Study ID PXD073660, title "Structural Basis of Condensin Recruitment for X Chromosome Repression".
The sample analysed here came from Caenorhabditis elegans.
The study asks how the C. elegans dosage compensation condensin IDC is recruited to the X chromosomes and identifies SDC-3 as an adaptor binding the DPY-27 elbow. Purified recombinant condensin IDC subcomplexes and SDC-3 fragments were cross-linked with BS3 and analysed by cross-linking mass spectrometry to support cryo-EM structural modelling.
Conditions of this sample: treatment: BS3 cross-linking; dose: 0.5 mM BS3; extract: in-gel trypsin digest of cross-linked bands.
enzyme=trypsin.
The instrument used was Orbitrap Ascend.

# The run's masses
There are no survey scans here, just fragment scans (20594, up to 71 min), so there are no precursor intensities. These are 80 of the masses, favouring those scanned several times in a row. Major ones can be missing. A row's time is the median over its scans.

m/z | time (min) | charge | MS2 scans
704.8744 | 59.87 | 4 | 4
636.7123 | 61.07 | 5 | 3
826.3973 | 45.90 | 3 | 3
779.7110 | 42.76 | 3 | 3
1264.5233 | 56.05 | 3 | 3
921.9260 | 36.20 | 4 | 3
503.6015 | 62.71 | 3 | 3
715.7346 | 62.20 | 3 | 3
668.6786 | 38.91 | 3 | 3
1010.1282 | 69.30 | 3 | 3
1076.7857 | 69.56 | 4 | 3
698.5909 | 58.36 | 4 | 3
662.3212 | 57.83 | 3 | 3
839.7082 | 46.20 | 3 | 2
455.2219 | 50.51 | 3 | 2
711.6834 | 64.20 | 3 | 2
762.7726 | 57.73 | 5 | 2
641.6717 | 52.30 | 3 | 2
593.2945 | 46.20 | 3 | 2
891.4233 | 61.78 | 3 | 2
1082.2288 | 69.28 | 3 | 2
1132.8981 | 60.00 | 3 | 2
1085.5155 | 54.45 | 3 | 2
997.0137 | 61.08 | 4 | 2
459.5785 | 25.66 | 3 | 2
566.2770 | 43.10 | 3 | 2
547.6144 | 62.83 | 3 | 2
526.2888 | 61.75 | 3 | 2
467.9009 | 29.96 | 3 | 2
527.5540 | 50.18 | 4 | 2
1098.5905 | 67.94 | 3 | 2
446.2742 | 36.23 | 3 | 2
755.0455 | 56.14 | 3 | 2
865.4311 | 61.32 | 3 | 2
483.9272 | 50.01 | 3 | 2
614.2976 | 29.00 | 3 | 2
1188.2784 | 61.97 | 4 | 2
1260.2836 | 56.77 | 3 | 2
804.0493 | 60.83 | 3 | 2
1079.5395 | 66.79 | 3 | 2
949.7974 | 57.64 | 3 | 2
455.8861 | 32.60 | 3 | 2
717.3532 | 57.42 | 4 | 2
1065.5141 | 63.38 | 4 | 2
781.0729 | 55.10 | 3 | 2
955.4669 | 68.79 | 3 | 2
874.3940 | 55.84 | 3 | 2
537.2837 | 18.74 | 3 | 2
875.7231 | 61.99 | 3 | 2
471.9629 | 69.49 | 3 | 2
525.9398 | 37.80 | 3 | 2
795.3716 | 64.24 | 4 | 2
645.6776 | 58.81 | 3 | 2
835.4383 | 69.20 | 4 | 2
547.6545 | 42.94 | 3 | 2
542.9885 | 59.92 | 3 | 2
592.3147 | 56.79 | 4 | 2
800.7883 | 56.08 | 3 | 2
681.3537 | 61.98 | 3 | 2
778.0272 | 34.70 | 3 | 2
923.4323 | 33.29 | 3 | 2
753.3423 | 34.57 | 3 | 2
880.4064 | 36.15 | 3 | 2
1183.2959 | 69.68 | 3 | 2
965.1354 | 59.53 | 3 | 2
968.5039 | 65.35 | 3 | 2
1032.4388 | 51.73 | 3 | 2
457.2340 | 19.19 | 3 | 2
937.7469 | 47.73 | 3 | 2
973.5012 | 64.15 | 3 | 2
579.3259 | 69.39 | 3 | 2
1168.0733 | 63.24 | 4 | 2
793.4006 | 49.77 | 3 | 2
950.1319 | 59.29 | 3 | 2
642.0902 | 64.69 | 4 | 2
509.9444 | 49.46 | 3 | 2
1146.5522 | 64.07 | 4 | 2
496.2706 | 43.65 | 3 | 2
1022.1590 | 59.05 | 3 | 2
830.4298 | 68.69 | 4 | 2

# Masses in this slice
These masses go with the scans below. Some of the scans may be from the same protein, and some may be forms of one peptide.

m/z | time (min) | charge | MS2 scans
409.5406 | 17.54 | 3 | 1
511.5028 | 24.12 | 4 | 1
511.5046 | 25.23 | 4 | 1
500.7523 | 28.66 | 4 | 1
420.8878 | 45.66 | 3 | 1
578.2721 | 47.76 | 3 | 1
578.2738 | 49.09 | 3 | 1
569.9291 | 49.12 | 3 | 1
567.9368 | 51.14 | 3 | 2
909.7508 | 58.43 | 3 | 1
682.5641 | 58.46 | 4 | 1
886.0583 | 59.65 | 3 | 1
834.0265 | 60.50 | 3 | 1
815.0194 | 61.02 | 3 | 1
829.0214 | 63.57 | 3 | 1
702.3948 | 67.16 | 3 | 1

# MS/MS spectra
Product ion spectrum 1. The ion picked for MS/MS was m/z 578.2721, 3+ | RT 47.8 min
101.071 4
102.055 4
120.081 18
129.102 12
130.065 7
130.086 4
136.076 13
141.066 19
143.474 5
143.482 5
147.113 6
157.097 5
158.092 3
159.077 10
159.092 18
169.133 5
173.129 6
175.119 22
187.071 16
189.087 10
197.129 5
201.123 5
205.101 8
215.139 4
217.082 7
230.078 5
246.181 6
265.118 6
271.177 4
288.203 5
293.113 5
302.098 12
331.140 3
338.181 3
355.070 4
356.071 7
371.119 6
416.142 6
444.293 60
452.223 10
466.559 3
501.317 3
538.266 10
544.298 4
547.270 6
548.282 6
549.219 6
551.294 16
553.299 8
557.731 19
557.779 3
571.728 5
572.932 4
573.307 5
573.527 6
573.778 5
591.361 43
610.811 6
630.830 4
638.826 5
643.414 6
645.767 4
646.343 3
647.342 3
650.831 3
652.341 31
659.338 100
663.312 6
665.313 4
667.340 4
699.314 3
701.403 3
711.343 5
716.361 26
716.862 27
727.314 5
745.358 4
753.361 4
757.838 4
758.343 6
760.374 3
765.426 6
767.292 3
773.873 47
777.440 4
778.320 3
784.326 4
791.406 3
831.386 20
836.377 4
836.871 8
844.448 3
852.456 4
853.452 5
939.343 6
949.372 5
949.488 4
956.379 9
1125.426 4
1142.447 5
Fragment ions: 659.338 is y(10)^2, 444.293 is y(4), 773.873 is y(12)^2, 591.361 is y(5), 716.862 is y(11)^2 M+1, 716.361 is y(11)^2, 175.119 is y(1), 831.386 is y(13)^2, 159.092 is imm W, 120.081 is imm F, 187.071 is b(2), 129.102 is int GV-CO, 302.098 is b(3), 159.077 is a(2), 956.379 is b(8), 553.299 is y(8)^2, 939.343 is b(8)-NH3, 416.142 is b(4), 610.811 is y(9)^2, 157.097 is int GV, 288.203 is y(2), 571.728 is b(9)^2, 727.314 is int PDRD[+57.0215]W, 1142.447 is b(9), 230.078 is int DN, 1125.426 is b(9)-NH3, 949.488 is y(7), 777.440 is y(6), 271.177 is y(2)-NH3, 784.326 is b(7), 544.298 is y(8)-H2O^2, 767.292 is b(7)-NH3, 650.831 is y(10)-NH3^2, 158.092 is y(1)-NH3
Top hit: ADDNPDRD[+57.0215]WFGVIR [probable, 90%]
From: Condensin complex subunit 1 (dpy-28, Q9U2M1)

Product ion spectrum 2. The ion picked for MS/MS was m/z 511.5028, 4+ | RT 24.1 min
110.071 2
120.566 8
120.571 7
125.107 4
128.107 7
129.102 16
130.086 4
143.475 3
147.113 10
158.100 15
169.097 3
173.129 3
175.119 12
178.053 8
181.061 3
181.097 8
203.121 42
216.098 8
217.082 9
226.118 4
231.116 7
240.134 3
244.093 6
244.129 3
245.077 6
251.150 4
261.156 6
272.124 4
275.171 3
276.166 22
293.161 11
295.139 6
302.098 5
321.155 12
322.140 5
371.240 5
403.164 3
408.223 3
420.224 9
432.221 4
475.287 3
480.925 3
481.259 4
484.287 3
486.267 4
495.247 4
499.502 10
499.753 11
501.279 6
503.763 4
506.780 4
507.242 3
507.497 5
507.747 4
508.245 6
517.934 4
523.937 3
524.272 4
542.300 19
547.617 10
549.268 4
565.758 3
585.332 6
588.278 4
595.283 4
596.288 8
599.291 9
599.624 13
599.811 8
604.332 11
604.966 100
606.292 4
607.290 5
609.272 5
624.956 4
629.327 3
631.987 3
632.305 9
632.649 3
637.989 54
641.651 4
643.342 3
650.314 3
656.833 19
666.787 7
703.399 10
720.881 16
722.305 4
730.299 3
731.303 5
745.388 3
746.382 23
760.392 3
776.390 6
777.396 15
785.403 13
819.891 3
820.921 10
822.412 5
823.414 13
Fragment ions: 604.966 is y(15)^3, 637.989 is y(16)^3, 203.121 is a(2), 656.833 is y(11)^2, 542.300 is y(9)^2, 720.881 is y(12)^2, 785.403 is y(13)^2, 175.119 is y(1), 820.921 is y(14)^2, 547.617 is y(14)^3, 599.811 is y(10)^2, 216.098 is int D[+57.0215]A-CO, 231.116 is b(2), 776.390 is y(13)-H2O^2, 244.093 is int D[+57.0215]A, 507.497 is precursor-NH3^4 M+1, 371.240 is y(3), 272.124 is int VD[+57.0215], 506.780 is y(8)^2, 507.747 is precursor-NH3^4 M+2, 524.272 is y(13)^3 M+1, 481.259 is y(12)^3 M+1, 244.129 is int VD[+57.0215]-CO, 403.164 is b(3), 523.937 is y(13)^3, 480.925 is y(12)^3, 629.327 is y(5), 507.242 is precursor-NH3^4
Top hit: MVD[+57.0215]AEKNDANIREEPVR [possible, 60%]; else [+57.0215]-MVDAEKNDANIREEPVR [unlikely, 10%]
Localization is not certain.
From: Condensin complex subunit 1 (dpy-28, Q9U2M1), if the peptide is right

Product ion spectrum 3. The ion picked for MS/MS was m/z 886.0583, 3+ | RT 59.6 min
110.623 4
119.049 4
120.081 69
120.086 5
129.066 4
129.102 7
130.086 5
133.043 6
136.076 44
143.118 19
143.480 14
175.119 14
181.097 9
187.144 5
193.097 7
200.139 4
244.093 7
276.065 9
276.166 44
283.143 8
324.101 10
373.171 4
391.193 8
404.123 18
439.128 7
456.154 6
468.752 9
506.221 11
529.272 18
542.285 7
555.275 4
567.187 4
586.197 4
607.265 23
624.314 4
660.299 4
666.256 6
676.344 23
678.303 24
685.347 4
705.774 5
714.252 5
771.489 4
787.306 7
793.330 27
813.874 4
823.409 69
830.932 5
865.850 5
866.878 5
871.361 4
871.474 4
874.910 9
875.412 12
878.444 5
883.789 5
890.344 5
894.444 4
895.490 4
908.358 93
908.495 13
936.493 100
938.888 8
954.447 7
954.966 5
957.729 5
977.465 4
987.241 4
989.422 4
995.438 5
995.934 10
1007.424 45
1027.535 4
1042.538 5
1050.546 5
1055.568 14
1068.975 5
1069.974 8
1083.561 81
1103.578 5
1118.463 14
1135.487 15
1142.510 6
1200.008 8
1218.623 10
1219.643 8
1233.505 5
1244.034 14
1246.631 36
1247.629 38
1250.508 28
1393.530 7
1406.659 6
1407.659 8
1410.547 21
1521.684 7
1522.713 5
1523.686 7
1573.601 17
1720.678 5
Fragment ions: 936.493 is b(7), 908.358 is y(8), 1083.561 is b(8), 823.409 is b(6), 120.081 is imm F, 1007.424 is y(9), 136.076 is imm Y, 276.166 is y(2), 1247.629 is b(9) M+1, 1246.631 is b(9), 1250.508 is y(11), 793.330 is y(7), 678.303 is y(6), 607.265 is y(5), 676.344 is b(5), 1410.547 is y(12), 529.272 is b(4), 404.123 is int C[+57.0215]DQ, 1573.601 is y(13), 1135.487 is y(10), 1118.463 is y(10)-NH3, 1055.568 is a(8), 175.119 is y(1), 908.495 is a(7), 875.412 is b(13)^2 M+1, 506.221 is y(4), 1218.623 is a(9), 324.101 is int YC[+57.0215], 874.910 is b(13)^2, 276.065 is int C[+57.0215]D, 468.752 is b(7)^2, 1407.659 is b(10) M+1, 391.193 is y(3), 244.093 is int DQ, 1521.684 is b(11), 542.285 is b(8)^2, 439.128 is int YC[+57.0215]D, 787.306 is y(13)^2, 1393.530 is y(12)-NH3, 1406.659 is b(10), 133.043 is imm C(cam), 1720.678 is y(14), 705.774 is y(12)^2, 890.344 is y(8)-H2O, 586.197 is int FYC[+57.0215]D, 567.187 is int YC[+57.0215]DQ, 373.171 is int ISD[+57.0215], 989.422 is y(9)-H2O, 660.299 is y(6)-H2O
Top hit: RISD[+57.0215]FFLFYC[+57.0215]DQVDDATDDTR [possible, 45%]; else [+57.0215]-RISDFFLFYC[+57.0215]DQVDDATDDTR [unlikely, 15%]
Localization is not certain.
From: Condensin complex subunit 1 (dpy-28, Q9U2M1), if the peptide is right

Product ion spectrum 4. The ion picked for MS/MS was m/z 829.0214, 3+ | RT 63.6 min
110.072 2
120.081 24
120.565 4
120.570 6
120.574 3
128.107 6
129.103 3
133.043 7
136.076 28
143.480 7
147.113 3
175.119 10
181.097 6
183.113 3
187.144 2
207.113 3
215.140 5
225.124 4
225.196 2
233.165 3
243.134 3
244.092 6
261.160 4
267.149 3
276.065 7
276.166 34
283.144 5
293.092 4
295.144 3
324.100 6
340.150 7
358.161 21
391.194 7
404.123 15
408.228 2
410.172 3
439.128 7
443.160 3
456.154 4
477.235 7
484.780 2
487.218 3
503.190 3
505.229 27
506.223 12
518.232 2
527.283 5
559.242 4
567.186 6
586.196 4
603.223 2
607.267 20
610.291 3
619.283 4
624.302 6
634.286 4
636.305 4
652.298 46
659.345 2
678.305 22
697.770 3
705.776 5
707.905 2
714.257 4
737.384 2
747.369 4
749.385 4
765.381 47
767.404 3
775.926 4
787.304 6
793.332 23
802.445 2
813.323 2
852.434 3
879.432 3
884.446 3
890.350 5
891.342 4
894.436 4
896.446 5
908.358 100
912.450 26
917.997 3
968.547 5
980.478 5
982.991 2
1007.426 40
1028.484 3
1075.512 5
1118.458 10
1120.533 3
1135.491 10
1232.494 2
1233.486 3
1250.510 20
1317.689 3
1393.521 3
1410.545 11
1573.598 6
Fragment ions: 908.358 is y(8), 765.381 is b(6), 652.298 is b(5), 1007.426 is y(9), 276.166 is y(2), 136.076 is imm Y, 505.229 is b(4), 912.450 is b(7), 120.081 is imm F, 793.332 is y(7), 678.305 is y(6), 358.161 is b(3), 607.267 is y(5), 1250.510 is y(11), 404.123 is int C[+57.0215]DQ, 506.223 is y(4), 1410.545 is y(12), 175.119 is y(1), 1135.491 is y(10), 1118.458 is y(10)-NH3, 133.043 is imm C(cam), 276.065 is int C[+57.0215]D, 439.128 is int YC[+57.0215]D, 340.150 is b(3)-H2O, 391.194 is y(3), 477.235 is a(4), 787.304 is y(13)^2, 324.100 is int YC[+57.0215], 567.186 is int YC[+57.0215]DQ, 244.092 is int DQ, 1573.598 is y(13), 128.107 is a(1), 624.302 is a(5), 215.140 is a(2), 890.350 is y(8)-H2O, 1075.512 is b(8), 705.776 is y(12)^2, 634.286 is b(5)-H2O, 586.196 is int FYC[+57.0215]D, 747.369 is b(6)-H2O, 261.160 is int FL, 894.436 is b(7)-H2O, 559.242 is y(10)-H2O^2, 225.124 is b(2)-H2O, 1233.486 is y(11)-NH3, 233.165 is int FL-CO, 1393.521 is y(12)-NH3, 410.172 is int DFF, 267.149 is int FF-CO, 487.218 is b(4)-H2O, 243.134 is b(2), 503.190 is int C[+57.0215]DQV, 295.144 is int FF, 408.228 is int FFL, 1232.494 is y(11)-H2O, 737.384 is a(6)
Top hit: [+42.0106]-ISDFFLFYC[+57.0215]DQVDDATDDTR [probable, 85%]
From: Condensin complex subunit 1 (dpy-28, Q9U2M1)

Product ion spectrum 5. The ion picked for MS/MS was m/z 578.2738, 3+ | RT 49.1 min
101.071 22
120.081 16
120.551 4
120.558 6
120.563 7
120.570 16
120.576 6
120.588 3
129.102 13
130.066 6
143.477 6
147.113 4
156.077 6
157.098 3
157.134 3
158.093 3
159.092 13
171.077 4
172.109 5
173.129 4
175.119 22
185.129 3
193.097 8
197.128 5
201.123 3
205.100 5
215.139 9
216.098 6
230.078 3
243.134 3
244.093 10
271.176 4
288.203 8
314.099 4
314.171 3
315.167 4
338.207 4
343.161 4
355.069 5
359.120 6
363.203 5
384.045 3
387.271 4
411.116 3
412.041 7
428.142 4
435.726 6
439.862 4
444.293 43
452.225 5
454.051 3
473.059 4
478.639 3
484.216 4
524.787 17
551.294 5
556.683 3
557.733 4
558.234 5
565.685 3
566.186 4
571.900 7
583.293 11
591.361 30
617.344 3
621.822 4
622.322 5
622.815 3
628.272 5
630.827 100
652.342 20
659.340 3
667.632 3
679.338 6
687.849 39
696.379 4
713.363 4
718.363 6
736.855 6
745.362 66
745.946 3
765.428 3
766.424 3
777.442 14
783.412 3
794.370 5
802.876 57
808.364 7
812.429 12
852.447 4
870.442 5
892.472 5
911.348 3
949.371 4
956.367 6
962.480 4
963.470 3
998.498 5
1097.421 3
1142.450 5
The same precursor as scan 1. A modification may sit on another residue here, which would move the fragments between the two sites. Shared peaks include scan 1's b(8), b(9), y(1), y(2), y(4), y(5) and y(6).
Fragment ions: 630.827 is y(10)^2, 745.362 is y(12)^2, 802.876 is y(13)^2, 444.293 is y(4), 687.849 is y(11)^2, 591.361 is y(5), 175.119 is y(1), 101.071 is a(1), 524.787 is y(8)^2, 120.081 is imm F, 777.442 is y(6), 129.102 is int GV-CO, 159.092 is imm W, 244.093 is b(2), 288.203 is y(2), 359.120 is b(3), 679.338 is y(11)-NH3^2, 216.098 is a(2), 956.367 is b(8), 736.855 is y(12)-NH3^2, 622.322 is y(10)-H2O^2 M+1, 794.370 is y(13)-NH3^2, 892.472 is y(7), 1142.450 is b(9), 387.271 is y(3), 621.822 is y(10)-H2O^2, 484.216 is int PDRD, 271.176 is y(2)-NH3, 158.093 is y(1)-NH3, 157.098 is int GV, 230.078 is int DN
Top hit: [+57.0215]-ADDNPDRDWFGVIR [probable, 85%]
From: Condensin complex subunit 1 (dpy-28, Q9U2M1)

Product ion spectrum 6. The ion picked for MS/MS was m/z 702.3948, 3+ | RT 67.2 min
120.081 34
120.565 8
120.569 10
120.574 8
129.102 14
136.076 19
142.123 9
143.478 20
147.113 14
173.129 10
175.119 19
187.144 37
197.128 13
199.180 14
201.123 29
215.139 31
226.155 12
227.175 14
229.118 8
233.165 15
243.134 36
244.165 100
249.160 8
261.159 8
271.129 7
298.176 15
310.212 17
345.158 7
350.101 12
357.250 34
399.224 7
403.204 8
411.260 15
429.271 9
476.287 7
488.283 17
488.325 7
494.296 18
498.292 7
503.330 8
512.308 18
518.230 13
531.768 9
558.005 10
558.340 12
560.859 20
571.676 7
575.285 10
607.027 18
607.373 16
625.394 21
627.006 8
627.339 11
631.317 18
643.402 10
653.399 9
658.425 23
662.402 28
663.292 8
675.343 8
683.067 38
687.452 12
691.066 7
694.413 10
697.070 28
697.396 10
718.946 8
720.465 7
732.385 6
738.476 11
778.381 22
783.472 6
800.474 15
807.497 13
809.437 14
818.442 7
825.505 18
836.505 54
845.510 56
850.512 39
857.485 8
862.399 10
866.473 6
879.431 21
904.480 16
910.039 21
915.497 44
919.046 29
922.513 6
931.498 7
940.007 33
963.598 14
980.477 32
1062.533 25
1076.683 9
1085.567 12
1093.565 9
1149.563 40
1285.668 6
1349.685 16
Fragment ions: 244.165 is y(2), 915.497 is y(8), 1149.563 is y(10), 187.144 is a(2), 357.250 is y(3), 215.139 is b(2), 1062.533 is y(9), 625.394 is b(6)-H2O, 512.308 is b(5)-H2O, 825.505 is b(8)-H2O, 310.212 is b(3)-H2O, 1349.685 is y(12), 411.260 is b(4)-H2O, 800.474 is y(7), 147.113 is y(1), 129.102 is y(1)-H2O, 197.128 is b(2)-H2O, 350.101 is int SM[+15.9949]D, 226.155 is y(2)-H2O, 1085.567 is y(10)-CH4SO, 738.476 is b(7)-H2O, 643.402 is b(6), 575.285 is y(10)^2, 531.768 is y(9)^2, 429.271 is b(4), 675.343 is y(12)^2, 345.158 is int NVM
Top hit: LTITTILSLSM[+15.9949]DVNVMLPK [confident, 99%]
From: Condensin complex subunit 1 (dpy-28, Q9U2M1)

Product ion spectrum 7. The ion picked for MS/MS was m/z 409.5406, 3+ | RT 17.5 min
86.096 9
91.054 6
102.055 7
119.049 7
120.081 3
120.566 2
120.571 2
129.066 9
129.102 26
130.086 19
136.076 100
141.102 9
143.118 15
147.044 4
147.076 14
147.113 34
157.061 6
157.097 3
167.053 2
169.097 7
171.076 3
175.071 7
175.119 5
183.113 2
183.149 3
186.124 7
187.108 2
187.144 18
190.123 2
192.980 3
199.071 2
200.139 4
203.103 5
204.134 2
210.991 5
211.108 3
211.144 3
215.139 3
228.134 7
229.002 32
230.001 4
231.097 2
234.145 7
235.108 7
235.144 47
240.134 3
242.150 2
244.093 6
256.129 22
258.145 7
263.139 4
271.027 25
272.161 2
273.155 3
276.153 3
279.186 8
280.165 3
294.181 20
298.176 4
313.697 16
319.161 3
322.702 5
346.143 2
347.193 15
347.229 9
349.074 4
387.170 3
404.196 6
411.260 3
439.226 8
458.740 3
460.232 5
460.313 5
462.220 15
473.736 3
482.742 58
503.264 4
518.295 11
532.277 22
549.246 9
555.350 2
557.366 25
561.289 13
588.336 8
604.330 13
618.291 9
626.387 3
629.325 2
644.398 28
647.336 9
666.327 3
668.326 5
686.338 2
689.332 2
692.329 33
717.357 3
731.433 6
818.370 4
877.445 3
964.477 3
Fragment ions: 136.076 is imm Y, 482.742 is y(8)^2, 235.144 is a(2), 147.113 is y(1), 692.329 is y(6), 129.102 is y(1)-H2O, 532.277 is y(9)^2, 130.086 is y(1)-NH3, 347.193 is y(3), 462.220 is y(4), 561.289 is y(5), 439.226 is y(7)^2, 169.097 is int VS-H2O, 258.145 is y(2)-H2O, 102.055 is imm E, 404.196 is int SK[+57.0215]M, 263.139 is b(2), 503.264 is int VSK[+57.0215]M, 273.155 is int SK[+57.0215], 964.477 is y(8), 877.445 is y(7), 276.153 is y(2), 666.327 is b(5), 473.736 is y(8)-H2O^2, 346.143 is int MVD, 187.108 is int VS
Top hit: YVSK[+57.0215]MVDAEK [probable, 90%]
From: Condensin complex subunit 1 (dpy-28, Q9U2M1)

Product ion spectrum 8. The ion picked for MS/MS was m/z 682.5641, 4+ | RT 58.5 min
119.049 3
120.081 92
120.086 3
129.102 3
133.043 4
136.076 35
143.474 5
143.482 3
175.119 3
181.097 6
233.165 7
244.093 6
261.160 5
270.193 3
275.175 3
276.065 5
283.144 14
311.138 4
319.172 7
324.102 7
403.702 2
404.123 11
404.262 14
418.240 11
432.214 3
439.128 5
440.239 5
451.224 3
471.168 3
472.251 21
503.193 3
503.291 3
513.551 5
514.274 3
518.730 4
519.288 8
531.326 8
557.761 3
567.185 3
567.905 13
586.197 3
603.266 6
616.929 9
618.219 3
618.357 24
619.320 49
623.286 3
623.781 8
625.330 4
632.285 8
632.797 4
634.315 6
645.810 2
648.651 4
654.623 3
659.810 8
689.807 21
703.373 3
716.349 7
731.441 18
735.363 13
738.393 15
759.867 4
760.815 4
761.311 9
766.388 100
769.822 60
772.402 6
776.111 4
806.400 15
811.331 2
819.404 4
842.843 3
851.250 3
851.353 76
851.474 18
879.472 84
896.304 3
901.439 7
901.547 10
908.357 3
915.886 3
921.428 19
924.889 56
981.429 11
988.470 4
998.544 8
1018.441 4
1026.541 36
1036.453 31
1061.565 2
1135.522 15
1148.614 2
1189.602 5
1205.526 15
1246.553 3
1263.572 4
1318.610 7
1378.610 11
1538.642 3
Fragment ions: 766.388 is b(6), 120.081 is imm F, 879.472 is b(7), 851.353 is y(14)^2, 769.822 is y(13)^2, 924.889 is y(15)^2, 619.320 is b(5), 1026.541 is b(8), 136.076 is imm Y, 1036.453 is y(9), 689.807 is y(12)^2, 472.251 is b(4), 921.428 is y(8), 851.474 is a(7), 1135.522 is y(10), 806.400 is y(7), 738.393 is a(6), 283.144 is int FY-CO, 404.262 is y(3), 567.905 is y(14)^3, 735.363 is y(6), 981.429 is y(16)^2, 1378.610 is y(12), 404.123 is int C[+57.0215]DQ, 616.929 is y(15)^3, 761.311 is y(13)-NH3^2, 519.288 is y(4), 998.544 is a(8), 623.781 is y(11)-NH3^2, 324.102 is int YC[+57.0215], 233.165 is int FL-CO, 634.315 is y(5), 244.093 is int DQ, 261.160 is int FL, 1189.602 is b(9), 440.239 is b(7)^2, 276.065 is int C[+57.0215]D, 513.551 is y(13)^3, 439.128 is int YC[+57.0215]D, 760.815 is y(13)-H2O^2, 1018.441 is y(9)-H2O, 518.730 is y(9)^2, 1263.572 is y(11), 133.043 is imm C(cam), 311.138 is int FY, 567.185 is int YC[+57.0215]DQ, 503.193 is int C[+57.0215]DQV, 1538.642 is y(13), 842.843 is y(14)-NH3^2, 129.102 is y(1)-H2O, 1246.553 is y(11)-NH3, 915.886 is y(15)-H2O^2, 586.197 is int FYC[+57.0215]D, 270.193 is b(2), 471.168 is int FYC[+57.0215], 623.286 is y(11)-H2O^2, 654.623 is y(16)^3, 403.702 is y(7)^2
Top hit: RISDFFLFYC[+57.0215]DQVDDATDDTRK [confident, 99%]
From: Condensin complex subunit 1 (dpy-28, Q9U2M1)

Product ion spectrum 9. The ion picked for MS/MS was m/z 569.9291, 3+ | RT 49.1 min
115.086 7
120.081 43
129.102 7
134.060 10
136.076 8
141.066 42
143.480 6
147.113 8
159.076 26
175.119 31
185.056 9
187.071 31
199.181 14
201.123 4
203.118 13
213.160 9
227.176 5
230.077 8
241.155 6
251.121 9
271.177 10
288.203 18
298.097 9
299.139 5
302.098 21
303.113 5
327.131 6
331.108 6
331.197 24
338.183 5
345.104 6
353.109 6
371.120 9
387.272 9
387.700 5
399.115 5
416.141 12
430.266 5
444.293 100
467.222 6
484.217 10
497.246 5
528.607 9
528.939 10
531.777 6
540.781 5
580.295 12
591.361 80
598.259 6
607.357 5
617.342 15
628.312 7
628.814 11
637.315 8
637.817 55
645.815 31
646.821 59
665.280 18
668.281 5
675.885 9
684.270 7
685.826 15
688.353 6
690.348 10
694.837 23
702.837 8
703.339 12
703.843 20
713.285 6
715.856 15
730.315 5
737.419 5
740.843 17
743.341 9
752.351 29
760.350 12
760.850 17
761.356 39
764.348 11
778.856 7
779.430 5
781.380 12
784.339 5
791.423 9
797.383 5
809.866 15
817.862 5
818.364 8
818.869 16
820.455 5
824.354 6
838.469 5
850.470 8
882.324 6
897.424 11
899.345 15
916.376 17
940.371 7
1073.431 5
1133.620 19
Against scan 1, this peptide measures about 25.03 Da lighter. Recurring here: that scan's b(2), b(3), b(4), y(1), y(2), y(4) and y(5). Moved by the same mass, divided by the ion's charge: scan 1's y(8)^2 to 540.781, y(10)^2 to 646.821, y(11)^2 to 703.843, y(12)^2 to 761.356, y(13)^2 to 818.869.
Fragment ions: 444.293 is y(4), 591.361 is y(5), 646.821 is y(10)^2, 637.817 is y(10)-H2O^2, 120.081 is imm F, 761.356 is y(12)^2, 187.071 is b(2), 175.119 is y(1), 752.351 is y(12)-H2O^2, 159.076 is a(2), 694.837 is y(11)-H2O^2, 302.098 is b(3), 703.843 is y(11)^2, 288.203 is y(2), 818.869 is y(13)^2, 899.345 is b(8), 809.866 is y(13)-H2O^2, 416.141 is b(4), 484.217 is int PDRD, 271.177 is y(2)-NH3, 387.272 is y(3), 213.160 is int VI, 230.077 is int DN, 531.777 is y(8)-H2O^2, 882.324 is b(8)-NH3, 327.131 is int DNP, 345.104 is int DDN, 399.115 is b(4)-NH3, 540.781 is y(8)^2
Top hit: ADDNPDRDW[+31.9898]FGVIR [probable, 90%]
From: Condensin complex subunit 1 (dpy-28, Q9U2M1)

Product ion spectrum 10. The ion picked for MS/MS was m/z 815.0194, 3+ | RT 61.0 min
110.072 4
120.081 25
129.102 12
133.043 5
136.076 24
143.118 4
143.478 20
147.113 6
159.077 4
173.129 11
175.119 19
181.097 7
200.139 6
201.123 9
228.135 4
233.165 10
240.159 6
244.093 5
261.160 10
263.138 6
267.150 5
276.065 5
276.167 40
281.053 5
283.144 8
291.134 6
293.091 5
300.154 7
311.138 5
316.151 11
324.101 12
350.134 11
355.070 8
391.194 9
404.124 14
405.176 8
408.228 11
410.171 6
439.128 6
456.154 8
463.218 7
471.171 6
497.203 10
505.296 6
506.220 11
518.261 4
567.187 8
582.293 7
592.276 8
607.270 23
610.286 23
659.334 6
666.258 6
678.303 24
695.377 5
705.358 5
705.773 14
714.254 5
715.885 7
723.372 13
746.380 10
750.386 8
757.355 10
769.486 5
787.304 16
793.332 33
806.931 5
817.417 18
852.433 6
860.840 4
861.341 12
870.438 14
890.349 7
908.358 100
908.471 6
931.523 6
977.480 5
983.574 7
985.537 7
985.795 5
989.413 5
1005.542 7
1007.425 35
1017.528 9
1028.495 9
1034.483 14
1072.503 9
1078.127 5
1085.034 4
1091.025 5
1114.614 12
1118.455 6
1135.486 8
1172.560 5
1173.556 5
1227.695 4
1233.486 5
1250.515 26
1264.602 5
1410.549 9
Against scan 4, this peptide measures about 42.01 Da lighter. Recurring here: scan 4's y(7), y(8), y(9), y(10), y(11), y(12), y(12)^2 and y(13)^2. Shifted by that mass: that scan's b(2) to 201.123, b(3) to 316.151, b(4) to 463.218, b(5) to 610.286, b(6) to 723.372.
Fragment ions: 908.358 is y(8), 276.167 is y(2), 1007.425 is y(9), 793.332 is y(7), 1250.515 is y(11), 120.081 is imm F, 678.303 is y(6), 136.076 is imm Y, 607.270 is y(5), 610.286 is b(5), 175.119 is y(1), 787.304 is y(13)^2, 870.438 is b(7), 404.124 is int C[+57.0215]DQ, 705.773 is y(12)^2, 723.372 is b(6), 324.101 is int YC[+57.0215], 173.129 is a(2), 316.151 is b(3), 350.134 is int SDF, 506.220 is y(4), 408.228 is int FFL, 261.160 is int FL, 497.203 is int SDFF, 233.165 is int FL-CO, 201.123 is b(2), 391.194 is y(3), 1410.549 is y(12), 283.144 is int FY-CO, 592.276 is b(5)-H2O, 567.187 is int YC[+57.0215]DQ, 1135.486 is y(10), 890.349 is y(8)-H2O, 463.218 is b(4), 582.293 is a(5), 410.171 is int DFF, 1118.455 is y(10)-NH3, 471.171 is int FYC[+57.0215], 200.139 is int QV-CO, 439.128 is int YC[+57.0215]D, 852.433 is b(7)-H2O, 276.065 is int C[+57.0215]D, 989.413 is y(9)-H2O, 133.043 is imm C(cam), 705.358 is b(6)-H2O, 1233.486 is y(11)-NH3, 311.138 is int FY, 695.377 is a(6), 244.093 is int DQ, 228.135 is int QV, 860.840 is y(14)^2
Top hit: ISDFFLFYC[+57.0215]DQVDDATDDTR [confident, 99%]
From: Condensin complex subunit 1 (dpy-28, Q9U2M1)

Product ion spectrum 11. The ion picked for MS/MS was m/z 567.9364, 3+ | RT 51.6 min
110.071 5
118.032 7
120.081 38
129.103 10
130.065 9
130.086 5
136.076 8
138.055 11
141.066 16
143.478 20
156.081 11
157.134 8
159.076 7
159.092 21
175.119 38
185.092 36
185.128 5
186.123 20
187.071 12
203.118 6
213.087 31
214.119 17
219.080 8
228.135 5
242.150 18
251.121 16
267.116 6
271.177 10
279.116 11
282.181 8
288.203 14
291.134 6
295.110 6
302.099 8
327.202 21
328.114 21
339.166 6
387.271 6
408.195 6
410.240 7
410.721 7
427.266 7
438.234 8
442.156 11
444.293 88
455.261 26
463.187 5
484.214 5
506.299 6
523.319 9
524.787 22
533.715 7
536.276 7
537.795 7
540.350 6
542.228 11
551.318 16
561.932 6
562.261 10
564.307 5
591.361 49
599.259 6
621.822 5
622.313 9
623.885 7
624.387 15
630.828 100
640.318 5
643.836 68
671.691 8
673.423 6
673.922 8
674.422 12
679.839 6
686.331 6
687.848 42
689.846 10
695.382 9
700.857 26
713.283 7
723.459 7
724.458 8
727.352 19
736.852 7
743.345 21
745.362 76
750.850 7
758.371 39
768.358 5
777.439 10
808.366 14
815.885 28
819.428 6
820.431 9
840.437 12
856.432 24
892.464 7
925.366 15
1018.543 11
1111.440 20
Compared with scan 1, this peptide measures about 31.01 Da lighter. The peaks in common include that scan's y(1), y(2), y(4), y(5) and y(6). Moved by the same mass: scan 1's b(8) to 925.366, b(9) to 1111.440.
Fragment ions: 630.828 is y(10)^2, 444.293 is y(4), 745.362 is y(12)^2, 591.361 is y(5), 687.848 is y(11)^2, 120.081 is imm F, 175.119 is y(1), 185.092 is a(2), 213.087 is b(2), 524.787 is y(8)^2, 159.092 is imm W, 328.114 is b(3), 1111.440 is b(9), 925.366 is b(8), 288.203 is y(2), 442.156 is b(4), 777.439 is y(6), 562.261 is precursor-NH3^3, 271.177 is y(2)-NH3, 622.313 is y(10)-NH3^2, 427.266 is y(4)-NH3, 736.852 is y(12)-NH3^2, 892.464 is y(7), 387.271 is y(3), 561.932 is precursor-H2O^3, 463.187 is b(8)^2, 621.822 is y(10)-H2O^2, 484.214 is int PDRD
Top hit: [+26.0157]-ADDNPDRDWFGVIR [possible, 50%]
From: Condensin complex subunit 1 (dpy-28, Q9U2M1), if the peptide is right

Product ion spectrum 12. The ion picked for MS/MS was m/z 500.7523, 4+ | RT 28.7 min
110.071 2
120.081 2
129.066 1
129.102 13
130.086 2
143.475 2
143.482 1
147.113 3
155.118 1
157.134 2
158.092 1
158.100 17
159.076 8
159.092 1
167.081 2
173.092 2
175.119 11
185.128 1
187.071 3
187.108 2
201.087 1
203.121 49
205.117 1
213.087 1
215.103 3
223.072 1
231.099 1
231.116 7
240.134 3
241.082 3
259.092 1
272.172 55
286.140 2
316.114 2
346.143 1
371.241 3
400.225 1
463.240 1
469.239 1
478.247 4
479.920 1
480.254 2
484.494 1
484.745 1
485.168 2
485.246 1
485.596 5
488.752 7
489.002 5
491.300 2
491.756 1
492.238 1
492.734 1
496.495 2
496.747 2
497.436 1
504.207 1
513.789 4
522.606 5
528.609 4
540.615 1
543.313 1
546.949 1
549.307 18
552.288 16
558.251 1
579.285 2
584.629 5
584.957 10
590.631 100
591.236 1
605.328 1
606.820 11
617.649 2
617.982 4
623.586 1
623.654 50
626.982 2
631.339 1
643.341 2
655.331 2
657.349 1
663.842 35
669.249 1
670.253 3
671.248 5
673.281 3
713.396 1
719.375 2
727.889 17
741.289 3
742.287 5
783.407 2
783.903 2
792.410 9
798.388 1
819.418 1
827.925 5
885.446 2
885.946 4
Fragment ions: 590.631 is y(15)^3, 623.654 is y(16)^3, 203.121 is a(2), 663.842 is y(11)^2, 549.307 is y(9)^2, 727.889 is y(12)^2, 552.288 is y(14)^3, 606.820 is y(10)^2, 175.119 is y(1), 792.410 is y(13)^2, 159.076 is int DA-CO, 231.116 is b(2), 827.925 is y(14)^2, 485.596 is y(12)^3, 513.789 is y(8)^2, 528.609 is y(13)^3, 885.946 is y(15)^2 M+1, 187.071 is int DA, 371.241 is y(3), 215.103 is int VD, 496.495 is precursor-NH3^4, 885.446 is y(15)^2, 719.375 is y(12)-NH3^2, 655.331 is y(11)-NH3^2, 783.903 is y(13)-NH3^2, 187.108 is int VD-CO, 783.407 is y(13)-H2O^2, 173.092 is int AE-CO, 316.114 is int DAE, 643.341 is y(5), 286.140 is int VDA, 496.747 is precursor-NH3^4 M+1, 201.087 is int AE, 346.143 is b(3), 158.092 is y(1)-NH3, 400.225 is y(6)^2, 819.418 is y(14)-NH3^2
Top hit: MVDAEKNDANIRE[+14.0157]EPVR [possible, 40%]; else MVDAEKNDANIREE[+14.0157]PVR [possible, 40%]
Localization is not certain.
From: Condensin complex subunit 1 (dpy-28, Q9U2M1)

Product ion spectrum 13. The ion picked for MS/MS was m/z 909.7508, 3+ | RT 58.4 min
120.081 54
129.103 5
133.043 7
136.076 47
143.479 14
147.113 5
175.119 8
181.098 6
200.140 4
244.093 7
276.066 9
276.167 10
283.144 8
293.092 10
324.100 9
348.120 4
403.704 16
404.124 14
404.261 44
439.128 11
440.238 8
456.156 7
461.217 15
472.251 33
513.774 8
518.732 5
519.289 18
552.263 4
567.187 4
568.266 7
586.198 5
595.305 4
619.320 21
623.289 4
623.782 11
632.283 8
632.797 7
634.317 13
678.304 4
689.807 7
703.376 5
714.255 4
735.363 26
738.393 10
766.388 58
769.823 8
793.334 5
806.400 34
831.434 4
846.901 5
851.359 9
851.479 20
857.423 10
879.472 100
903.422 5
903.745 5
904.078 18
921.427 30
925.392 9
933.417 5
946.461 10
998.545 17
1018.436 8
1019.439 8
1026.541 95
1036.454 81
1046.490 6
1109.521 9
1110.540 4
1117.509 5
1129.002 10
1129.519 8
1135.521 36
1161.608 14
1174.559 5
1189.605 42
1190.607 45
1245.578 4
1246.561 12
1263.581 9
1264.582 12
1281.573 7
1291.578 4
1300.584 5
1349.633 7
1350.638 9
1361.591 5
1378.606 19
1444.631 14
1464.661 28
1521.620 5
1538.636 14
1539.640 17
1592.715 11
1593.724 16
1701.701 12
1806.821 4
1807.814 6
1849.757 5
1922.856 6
Same neutral mass as scan 8, in a different charge state and at about the same time. The peaks in common include scan 8's y(9)^2, y(10), y(11), y(12), y(12)^2, y(13), y(13)^2 and y(14)^2.
Fragment ions: 879.472 is b(7), 1026.541 is b(8), 1036.454 is y(9), 766.388 is b(6), 120.081 is imm F, 136.076 is imm Y, 1190.607 is b(9) M+1, 404.261 is y(3), 1189.605 is b(9), 1135.521 is y(10), 806.400 is y(7), 472.251 is b(4), 921.427 is y(8), 1464.661 is b(11), 735.363 is y(6), 619.320 is b(5), 851.479 is a(7), 1378.606 is y(12), 904.078 is precursor-NH3^3, 519.289 is y(4), 998.545 is a(8), 1539.640 is y(13) M+1, 403.704 is y(7)^2, 1593.724 is b(12) M+1, 461.217 is y(8)^2, 1161.608 is a(9), 404.124 is int C[+57.0215]DQ, 1538.636 is y(13), 634.317 is y(5), 1701.701 is y(14), 1264.582 is y(11) M+1, 1246.561 is y(11)-NH3, 623.782 is y(11)-NH3^2, 439.128 is int YC[+57.0215]D, 1592.715 is b(12), 738.393 is a(6), 324.100 is int YC[+57.0215], 1263.581 is y(11), 1350.638 is b(10) M+1, 276.066 is int C[+57.0215]D, 851.359 is y(14)^2, 769.823 is y(13)^2, 513.774 is b(8)^2, 1019.439 is y(9)-H2O M+1, 1018.436 is y(9)-H2O, 440.238 is b(7)^2, 568.266 is y(10)^2, 133.043 is imm C(cam), 1349.633 is b(10), 244.093 is int DQ, 689.807 is y(12)^2, 1807.814 is b(14) M+1, 129.103 is y(1)-H2O, 1361.591 is y(12)-NH3, 518.732 is y(9)^2, 1521.620 is y(13)-NH3, 903.422 is y(8)-H2O, 1117.509 is y(10)-H2O, 147.113 is y(1), 903.745 is precursor-H2O^3, 586.198 is int FYC[+57.0215]D, 1806.821 is b(14), 595.305 is b(9)^2, 567.187 is int YC[+57.0215]DQ, 1245.578 is y(11)-H2O, 623.289 is y(11)-H2O^2
Top hit: RISDFFLFYC[+57.0215]DQVDDATDDTRK [confident, 99%]
From: Condensin complex subunit 1 (dpy-28, Q9U2M1)

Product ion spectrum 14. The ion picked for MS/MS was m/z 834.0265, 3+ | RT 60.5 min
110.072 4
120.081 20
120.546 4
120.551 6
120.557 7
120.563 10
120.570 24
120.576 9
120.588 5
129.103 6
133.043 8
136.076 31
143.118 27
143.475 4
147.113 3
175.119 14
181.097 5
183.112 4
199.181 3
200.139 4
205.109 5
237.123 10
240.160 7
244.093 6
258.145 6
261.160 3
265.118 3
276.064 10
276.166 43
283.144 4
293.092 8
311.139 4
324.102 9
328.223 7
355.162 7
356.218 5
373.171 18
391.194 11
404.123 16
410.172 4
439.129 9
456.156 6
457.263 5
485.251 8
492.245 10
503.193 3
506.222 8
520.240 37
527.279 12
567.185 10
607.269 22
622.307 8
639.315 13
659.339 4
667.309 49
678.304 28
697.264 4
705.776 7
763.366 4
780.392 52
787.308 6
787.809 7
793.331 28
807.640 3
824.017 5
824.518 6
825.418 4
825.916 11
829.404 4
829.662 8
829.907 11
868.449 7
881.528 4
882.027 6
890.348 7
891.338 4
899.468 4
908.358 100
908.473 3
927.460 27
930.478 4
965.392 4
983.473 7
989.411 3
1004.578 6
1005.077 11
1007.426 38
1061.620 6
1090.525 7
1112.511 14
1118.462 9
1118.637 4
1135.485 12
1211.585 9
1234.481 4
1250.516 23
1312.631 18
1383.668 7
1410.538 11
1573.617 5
Relative to scan 10, the neutral mass is about 57.02 Da heavier. Shared peaks include that scan's y(7), y(8), y(9), y(10), y(11), y(12), y(12)^2 and y(13)^2. Moved by the same mass: that scan's b(2) to 258.145, b(3) to 373.171, b(4) to 520.240, b(5) to 667.309, b(6) to 780.392.
Fragment ions: 908.358 is y(8), 780.392 is b(6), 667.309 is b(5), 276.166 is y(2), 1007.426 is y(9), 520.240 is b(4), 136.076 is imm Y, 793.331 is y(7), 678.304 is y(6), 927.460 is b(7), 143.118 is a(1), 1250.516 is y(11), 607.269 is y(5), 120.081 is imm F, 373.171 is b(3), 404.123 is int C[+57.0215]DQ, 175.119 is y(1), 639.315 is a(5), 1135.485 is y(10), 1410.538 is y(12), 391.194 is y(3), 276.064 is int C[+57.0215]D, 567.185 is int YC[+57.0215]DQ, 492.245 is a(4), 1118.462 is y(10)-NH3, 324.102 is int YC[+57.0215], 439.129 is int YC[+57.0215]D, 506.222 is y(4), 133.043 is imm C(cam), 787.809 is y(13)^2 M+1, 890.348 is y(8)-H2O, 355.162 is b(3)-H2O, 705.776 is y(12)^2, 1090.525 is b(8), 787.308 is y(13)^2, 244.093 is int DQ, 258.145 is b(2), 1573.617 is y(13), 891.338 is y(8)-NH3, 283.144 is int FY-CO, 899.468 is a(7), 697.264 is y(12)-NH3^2, 410.172 is int DFF, 311.139 is int FY, 261.160 is int FL, 989.411 is y(9)-H2O, 503.193 is int C[+57.0215]DQV
Top hit: [+57.0215]-ISDFFLFYC[+57.0215]DQVDDATDDTR [likely, 70%]
From: Condensin complex subunit 1 (dpy-28, Q9U2M1), if the peptide is right

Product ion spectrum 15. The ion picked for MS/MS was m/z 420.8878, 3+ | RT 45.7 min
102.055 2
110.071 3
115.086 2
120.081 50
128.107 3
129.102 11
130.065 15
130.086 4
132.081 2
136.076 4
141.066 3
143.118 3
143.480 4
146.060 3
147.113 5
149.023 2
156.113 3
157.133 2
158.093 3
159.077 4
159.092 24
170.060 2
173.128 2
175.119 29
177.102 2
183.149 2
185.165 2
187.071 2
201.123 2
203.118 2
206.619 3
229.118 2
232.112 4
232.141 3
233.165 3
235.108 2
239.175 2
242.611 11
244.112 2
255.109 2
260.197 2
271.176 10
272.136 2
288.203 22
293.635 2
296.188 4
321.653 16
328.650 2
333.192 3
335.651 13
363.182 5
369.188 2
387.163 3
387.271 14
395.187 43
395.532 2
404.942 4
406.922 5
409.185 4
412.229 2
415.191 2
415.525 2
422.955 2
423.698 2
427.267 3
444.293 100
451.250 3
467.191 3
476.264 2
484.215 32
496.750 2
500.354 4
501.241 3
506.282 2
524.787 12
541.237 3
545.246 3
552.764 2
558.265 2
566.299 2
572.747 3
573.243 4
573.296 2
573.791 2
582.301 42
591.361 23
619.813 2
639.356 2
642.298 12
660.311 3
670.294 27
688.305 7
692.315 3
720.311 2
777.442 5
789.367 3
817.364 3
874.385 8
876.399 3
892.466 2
Compared with scan 1, this peptide measures about 472.15 Da lighter. Recurring here: that scan's y(1), y(2), y(4), y(5) and y(6). Shifted by that mass, divided by the ion's charge: scan 1's b(8) to 484.215 (b(4) here), b(9) to 670.294 (b(5) here), b(9)^2 to 335.651 (b(5)^2 here).
Fragment ions: 444.293 is y(4), 120.081 is imm F, 582.301 is y(9)^2, 484.215 is b(4), 175.119 is y(1), 670.294 is b(5), 159.092 is imm W, 591.361 is y(5), 288.203 is y(2), 387.271 is y(3), 335.651 is b(5)^2, 524.787 is y(8)^2, 642.298 is a(5), 242.611 is b(4)^2, 271.176 is y(2)-NH3, 874.385 is b(7), 777.442 is y(6), 409.185 is b(6)^2, 573.243 is int DRDW, 158.093 is y(1)-NH3, 387.163 is int DRD, 427.267 is y(4)-NH3, 789.367 is a(6), 817.364 is b(6), 467.191 is b(4)-NH3, 573.791 is y(9)-NH3^2, 272.136 is int DR, 892.466 is y(7), 573.296 is y(9)-H2O^2, 369.188 is b(3)
Top hit: PDRDWFGVIR [confident, 99%]
From: Condensin complex subunit 1 (dpy-28, Q9U2M1)

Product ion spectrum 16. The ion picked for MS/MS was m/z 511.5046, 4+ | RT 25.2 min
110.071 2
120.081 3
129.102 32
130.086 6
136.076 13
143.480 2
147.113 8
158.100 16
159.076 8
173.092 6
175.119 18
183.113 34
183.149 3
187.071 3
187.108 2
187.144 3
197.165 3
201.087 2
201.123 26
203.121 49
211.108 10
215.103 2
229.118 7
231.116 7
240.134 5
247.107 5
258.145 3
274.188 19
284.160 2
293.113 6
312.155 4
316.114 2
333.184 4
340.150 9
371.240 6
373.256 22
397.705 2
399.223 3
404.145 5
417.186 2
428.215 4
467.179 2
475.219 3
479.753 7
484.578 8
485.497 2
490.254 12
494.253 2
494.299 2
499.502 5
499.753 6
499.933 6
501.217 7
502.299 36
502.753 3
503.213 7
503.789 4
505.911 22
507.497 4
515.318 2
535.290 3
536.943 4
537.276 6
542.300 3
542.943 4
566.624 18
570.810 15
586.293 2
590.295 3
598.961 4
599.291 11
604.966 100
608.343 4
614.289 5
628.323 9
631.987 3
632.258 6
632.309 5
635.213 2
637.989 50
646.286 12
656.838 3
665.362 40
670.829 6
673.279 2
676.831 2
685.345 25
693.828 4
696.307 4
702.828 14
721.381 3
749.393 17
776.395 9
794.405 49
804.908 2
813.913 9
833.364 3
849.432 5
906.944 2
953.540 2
Fragment ions: 604.966 is y(15)^3, 637.989 is y(16)^3, 203.121 is a(2), 685.345 is y(11)^2, 274.188 is y(2), 566.624 is y(14)^3, 175.119 is y(1), 749.393 is y(12)^2, 570.810 is y(9)^2, 628.323 is y(10)^2, 813.913 is y(13)^2, 231.116 is b(2), 499.933 is y(12)^3, 371.240 is y(3), 849.432 is y(14)^2, 542.943 is y(13)^3, 535.290 is y(8)^2, 804.908 is y(13)-H2O^2, 316.114 is int DAE, 906.944 is y(15)^2, 676.831 is y(11)-NH3^2
Top hit: MVDAEKNDANIRE[+57.0215]EPVR [unlikely, 35%]; else MVDAEKNDANIREE[+57.0215]PVR [unlikely, 35%]
Localization is not certain.
From: Condensin complex subunit 1 (dpy-28, Q9U2M1), if the peptide is right

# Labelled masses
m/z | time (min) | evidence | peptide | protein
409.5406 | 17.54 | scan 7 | YVSK[+57.0215]MVDAEK | dpy-28
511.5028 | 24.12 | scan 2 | MVD[+57.0215]AEKNDANIREEPVR (uncertain) | dpy-28, if the peptide is right
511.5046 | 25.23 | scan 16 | MVDAEKNDANIRE[+57.0215]EPVR (only a guess) | dpy-28, if the peptide is right
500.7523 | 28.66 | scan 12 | MVDAEKNDANIRE[+14.0157]EPVR (site uncertain) | dpy-28
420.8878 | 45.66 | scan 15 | PDRDWFGVIR | dpy-28
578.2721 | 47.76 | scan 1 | ADDNPDRD[+57.0215]WFGVIR | dpy-28
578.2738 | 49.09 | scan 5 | [+57.0215]-ADDNPDRDWFGVIR | dpy-28
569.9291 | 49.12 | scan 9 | ADDNPDRDW[+31.9898]FGVIR | dpy-28
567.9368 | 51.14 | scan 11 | [+26.0157]-ADDNPDRDWFGVIR (uncertain) | dpy-28, if the peptide is right
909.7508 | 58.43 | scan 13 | RISDFFLFYC[+57.0215]DQVDDATDDTRK | dpy-28
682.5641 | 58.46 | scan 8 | RISDFFLFYC[+57.0215]DQVDDATDDTRK | dpy-28
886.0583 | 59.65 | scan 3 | RISD[+57.0215]FFLFYC[+57.0215]DQVDDATDDTR (only a guess) | dpy-28, if the peptide is right
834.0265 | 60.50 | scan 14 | [+57.0215]-ISDFFLFYC[+57.0215]DQVDDATDDTR (uncertain) | dpy-28, if the peptide is right
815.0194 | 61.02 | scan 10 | ISDFFLFYC[+57.0215]DQVDDATDDTR | dpy-28
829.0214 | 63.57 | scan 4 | [+42.0106]-ISDFFLFYC[+57.0215]DQVDDATDDTR | dpy-28
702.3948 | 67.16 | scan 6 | LTITTILSLSM[+15.9949]DVNVMLPK | dpy-28

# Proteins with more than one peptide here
- Scans 1, 4, 5, 6, 7, 8, 9, 10, 12, 13 and 15: 7 peptides of Condensin complex subunit 1 (dpy-28, Q9U2M1). These scans cover residues 940-972, 983-1004 and 1051-1071 of its 1499 residues. Scans 2, 3, 11, 14 and 16 may belong here too.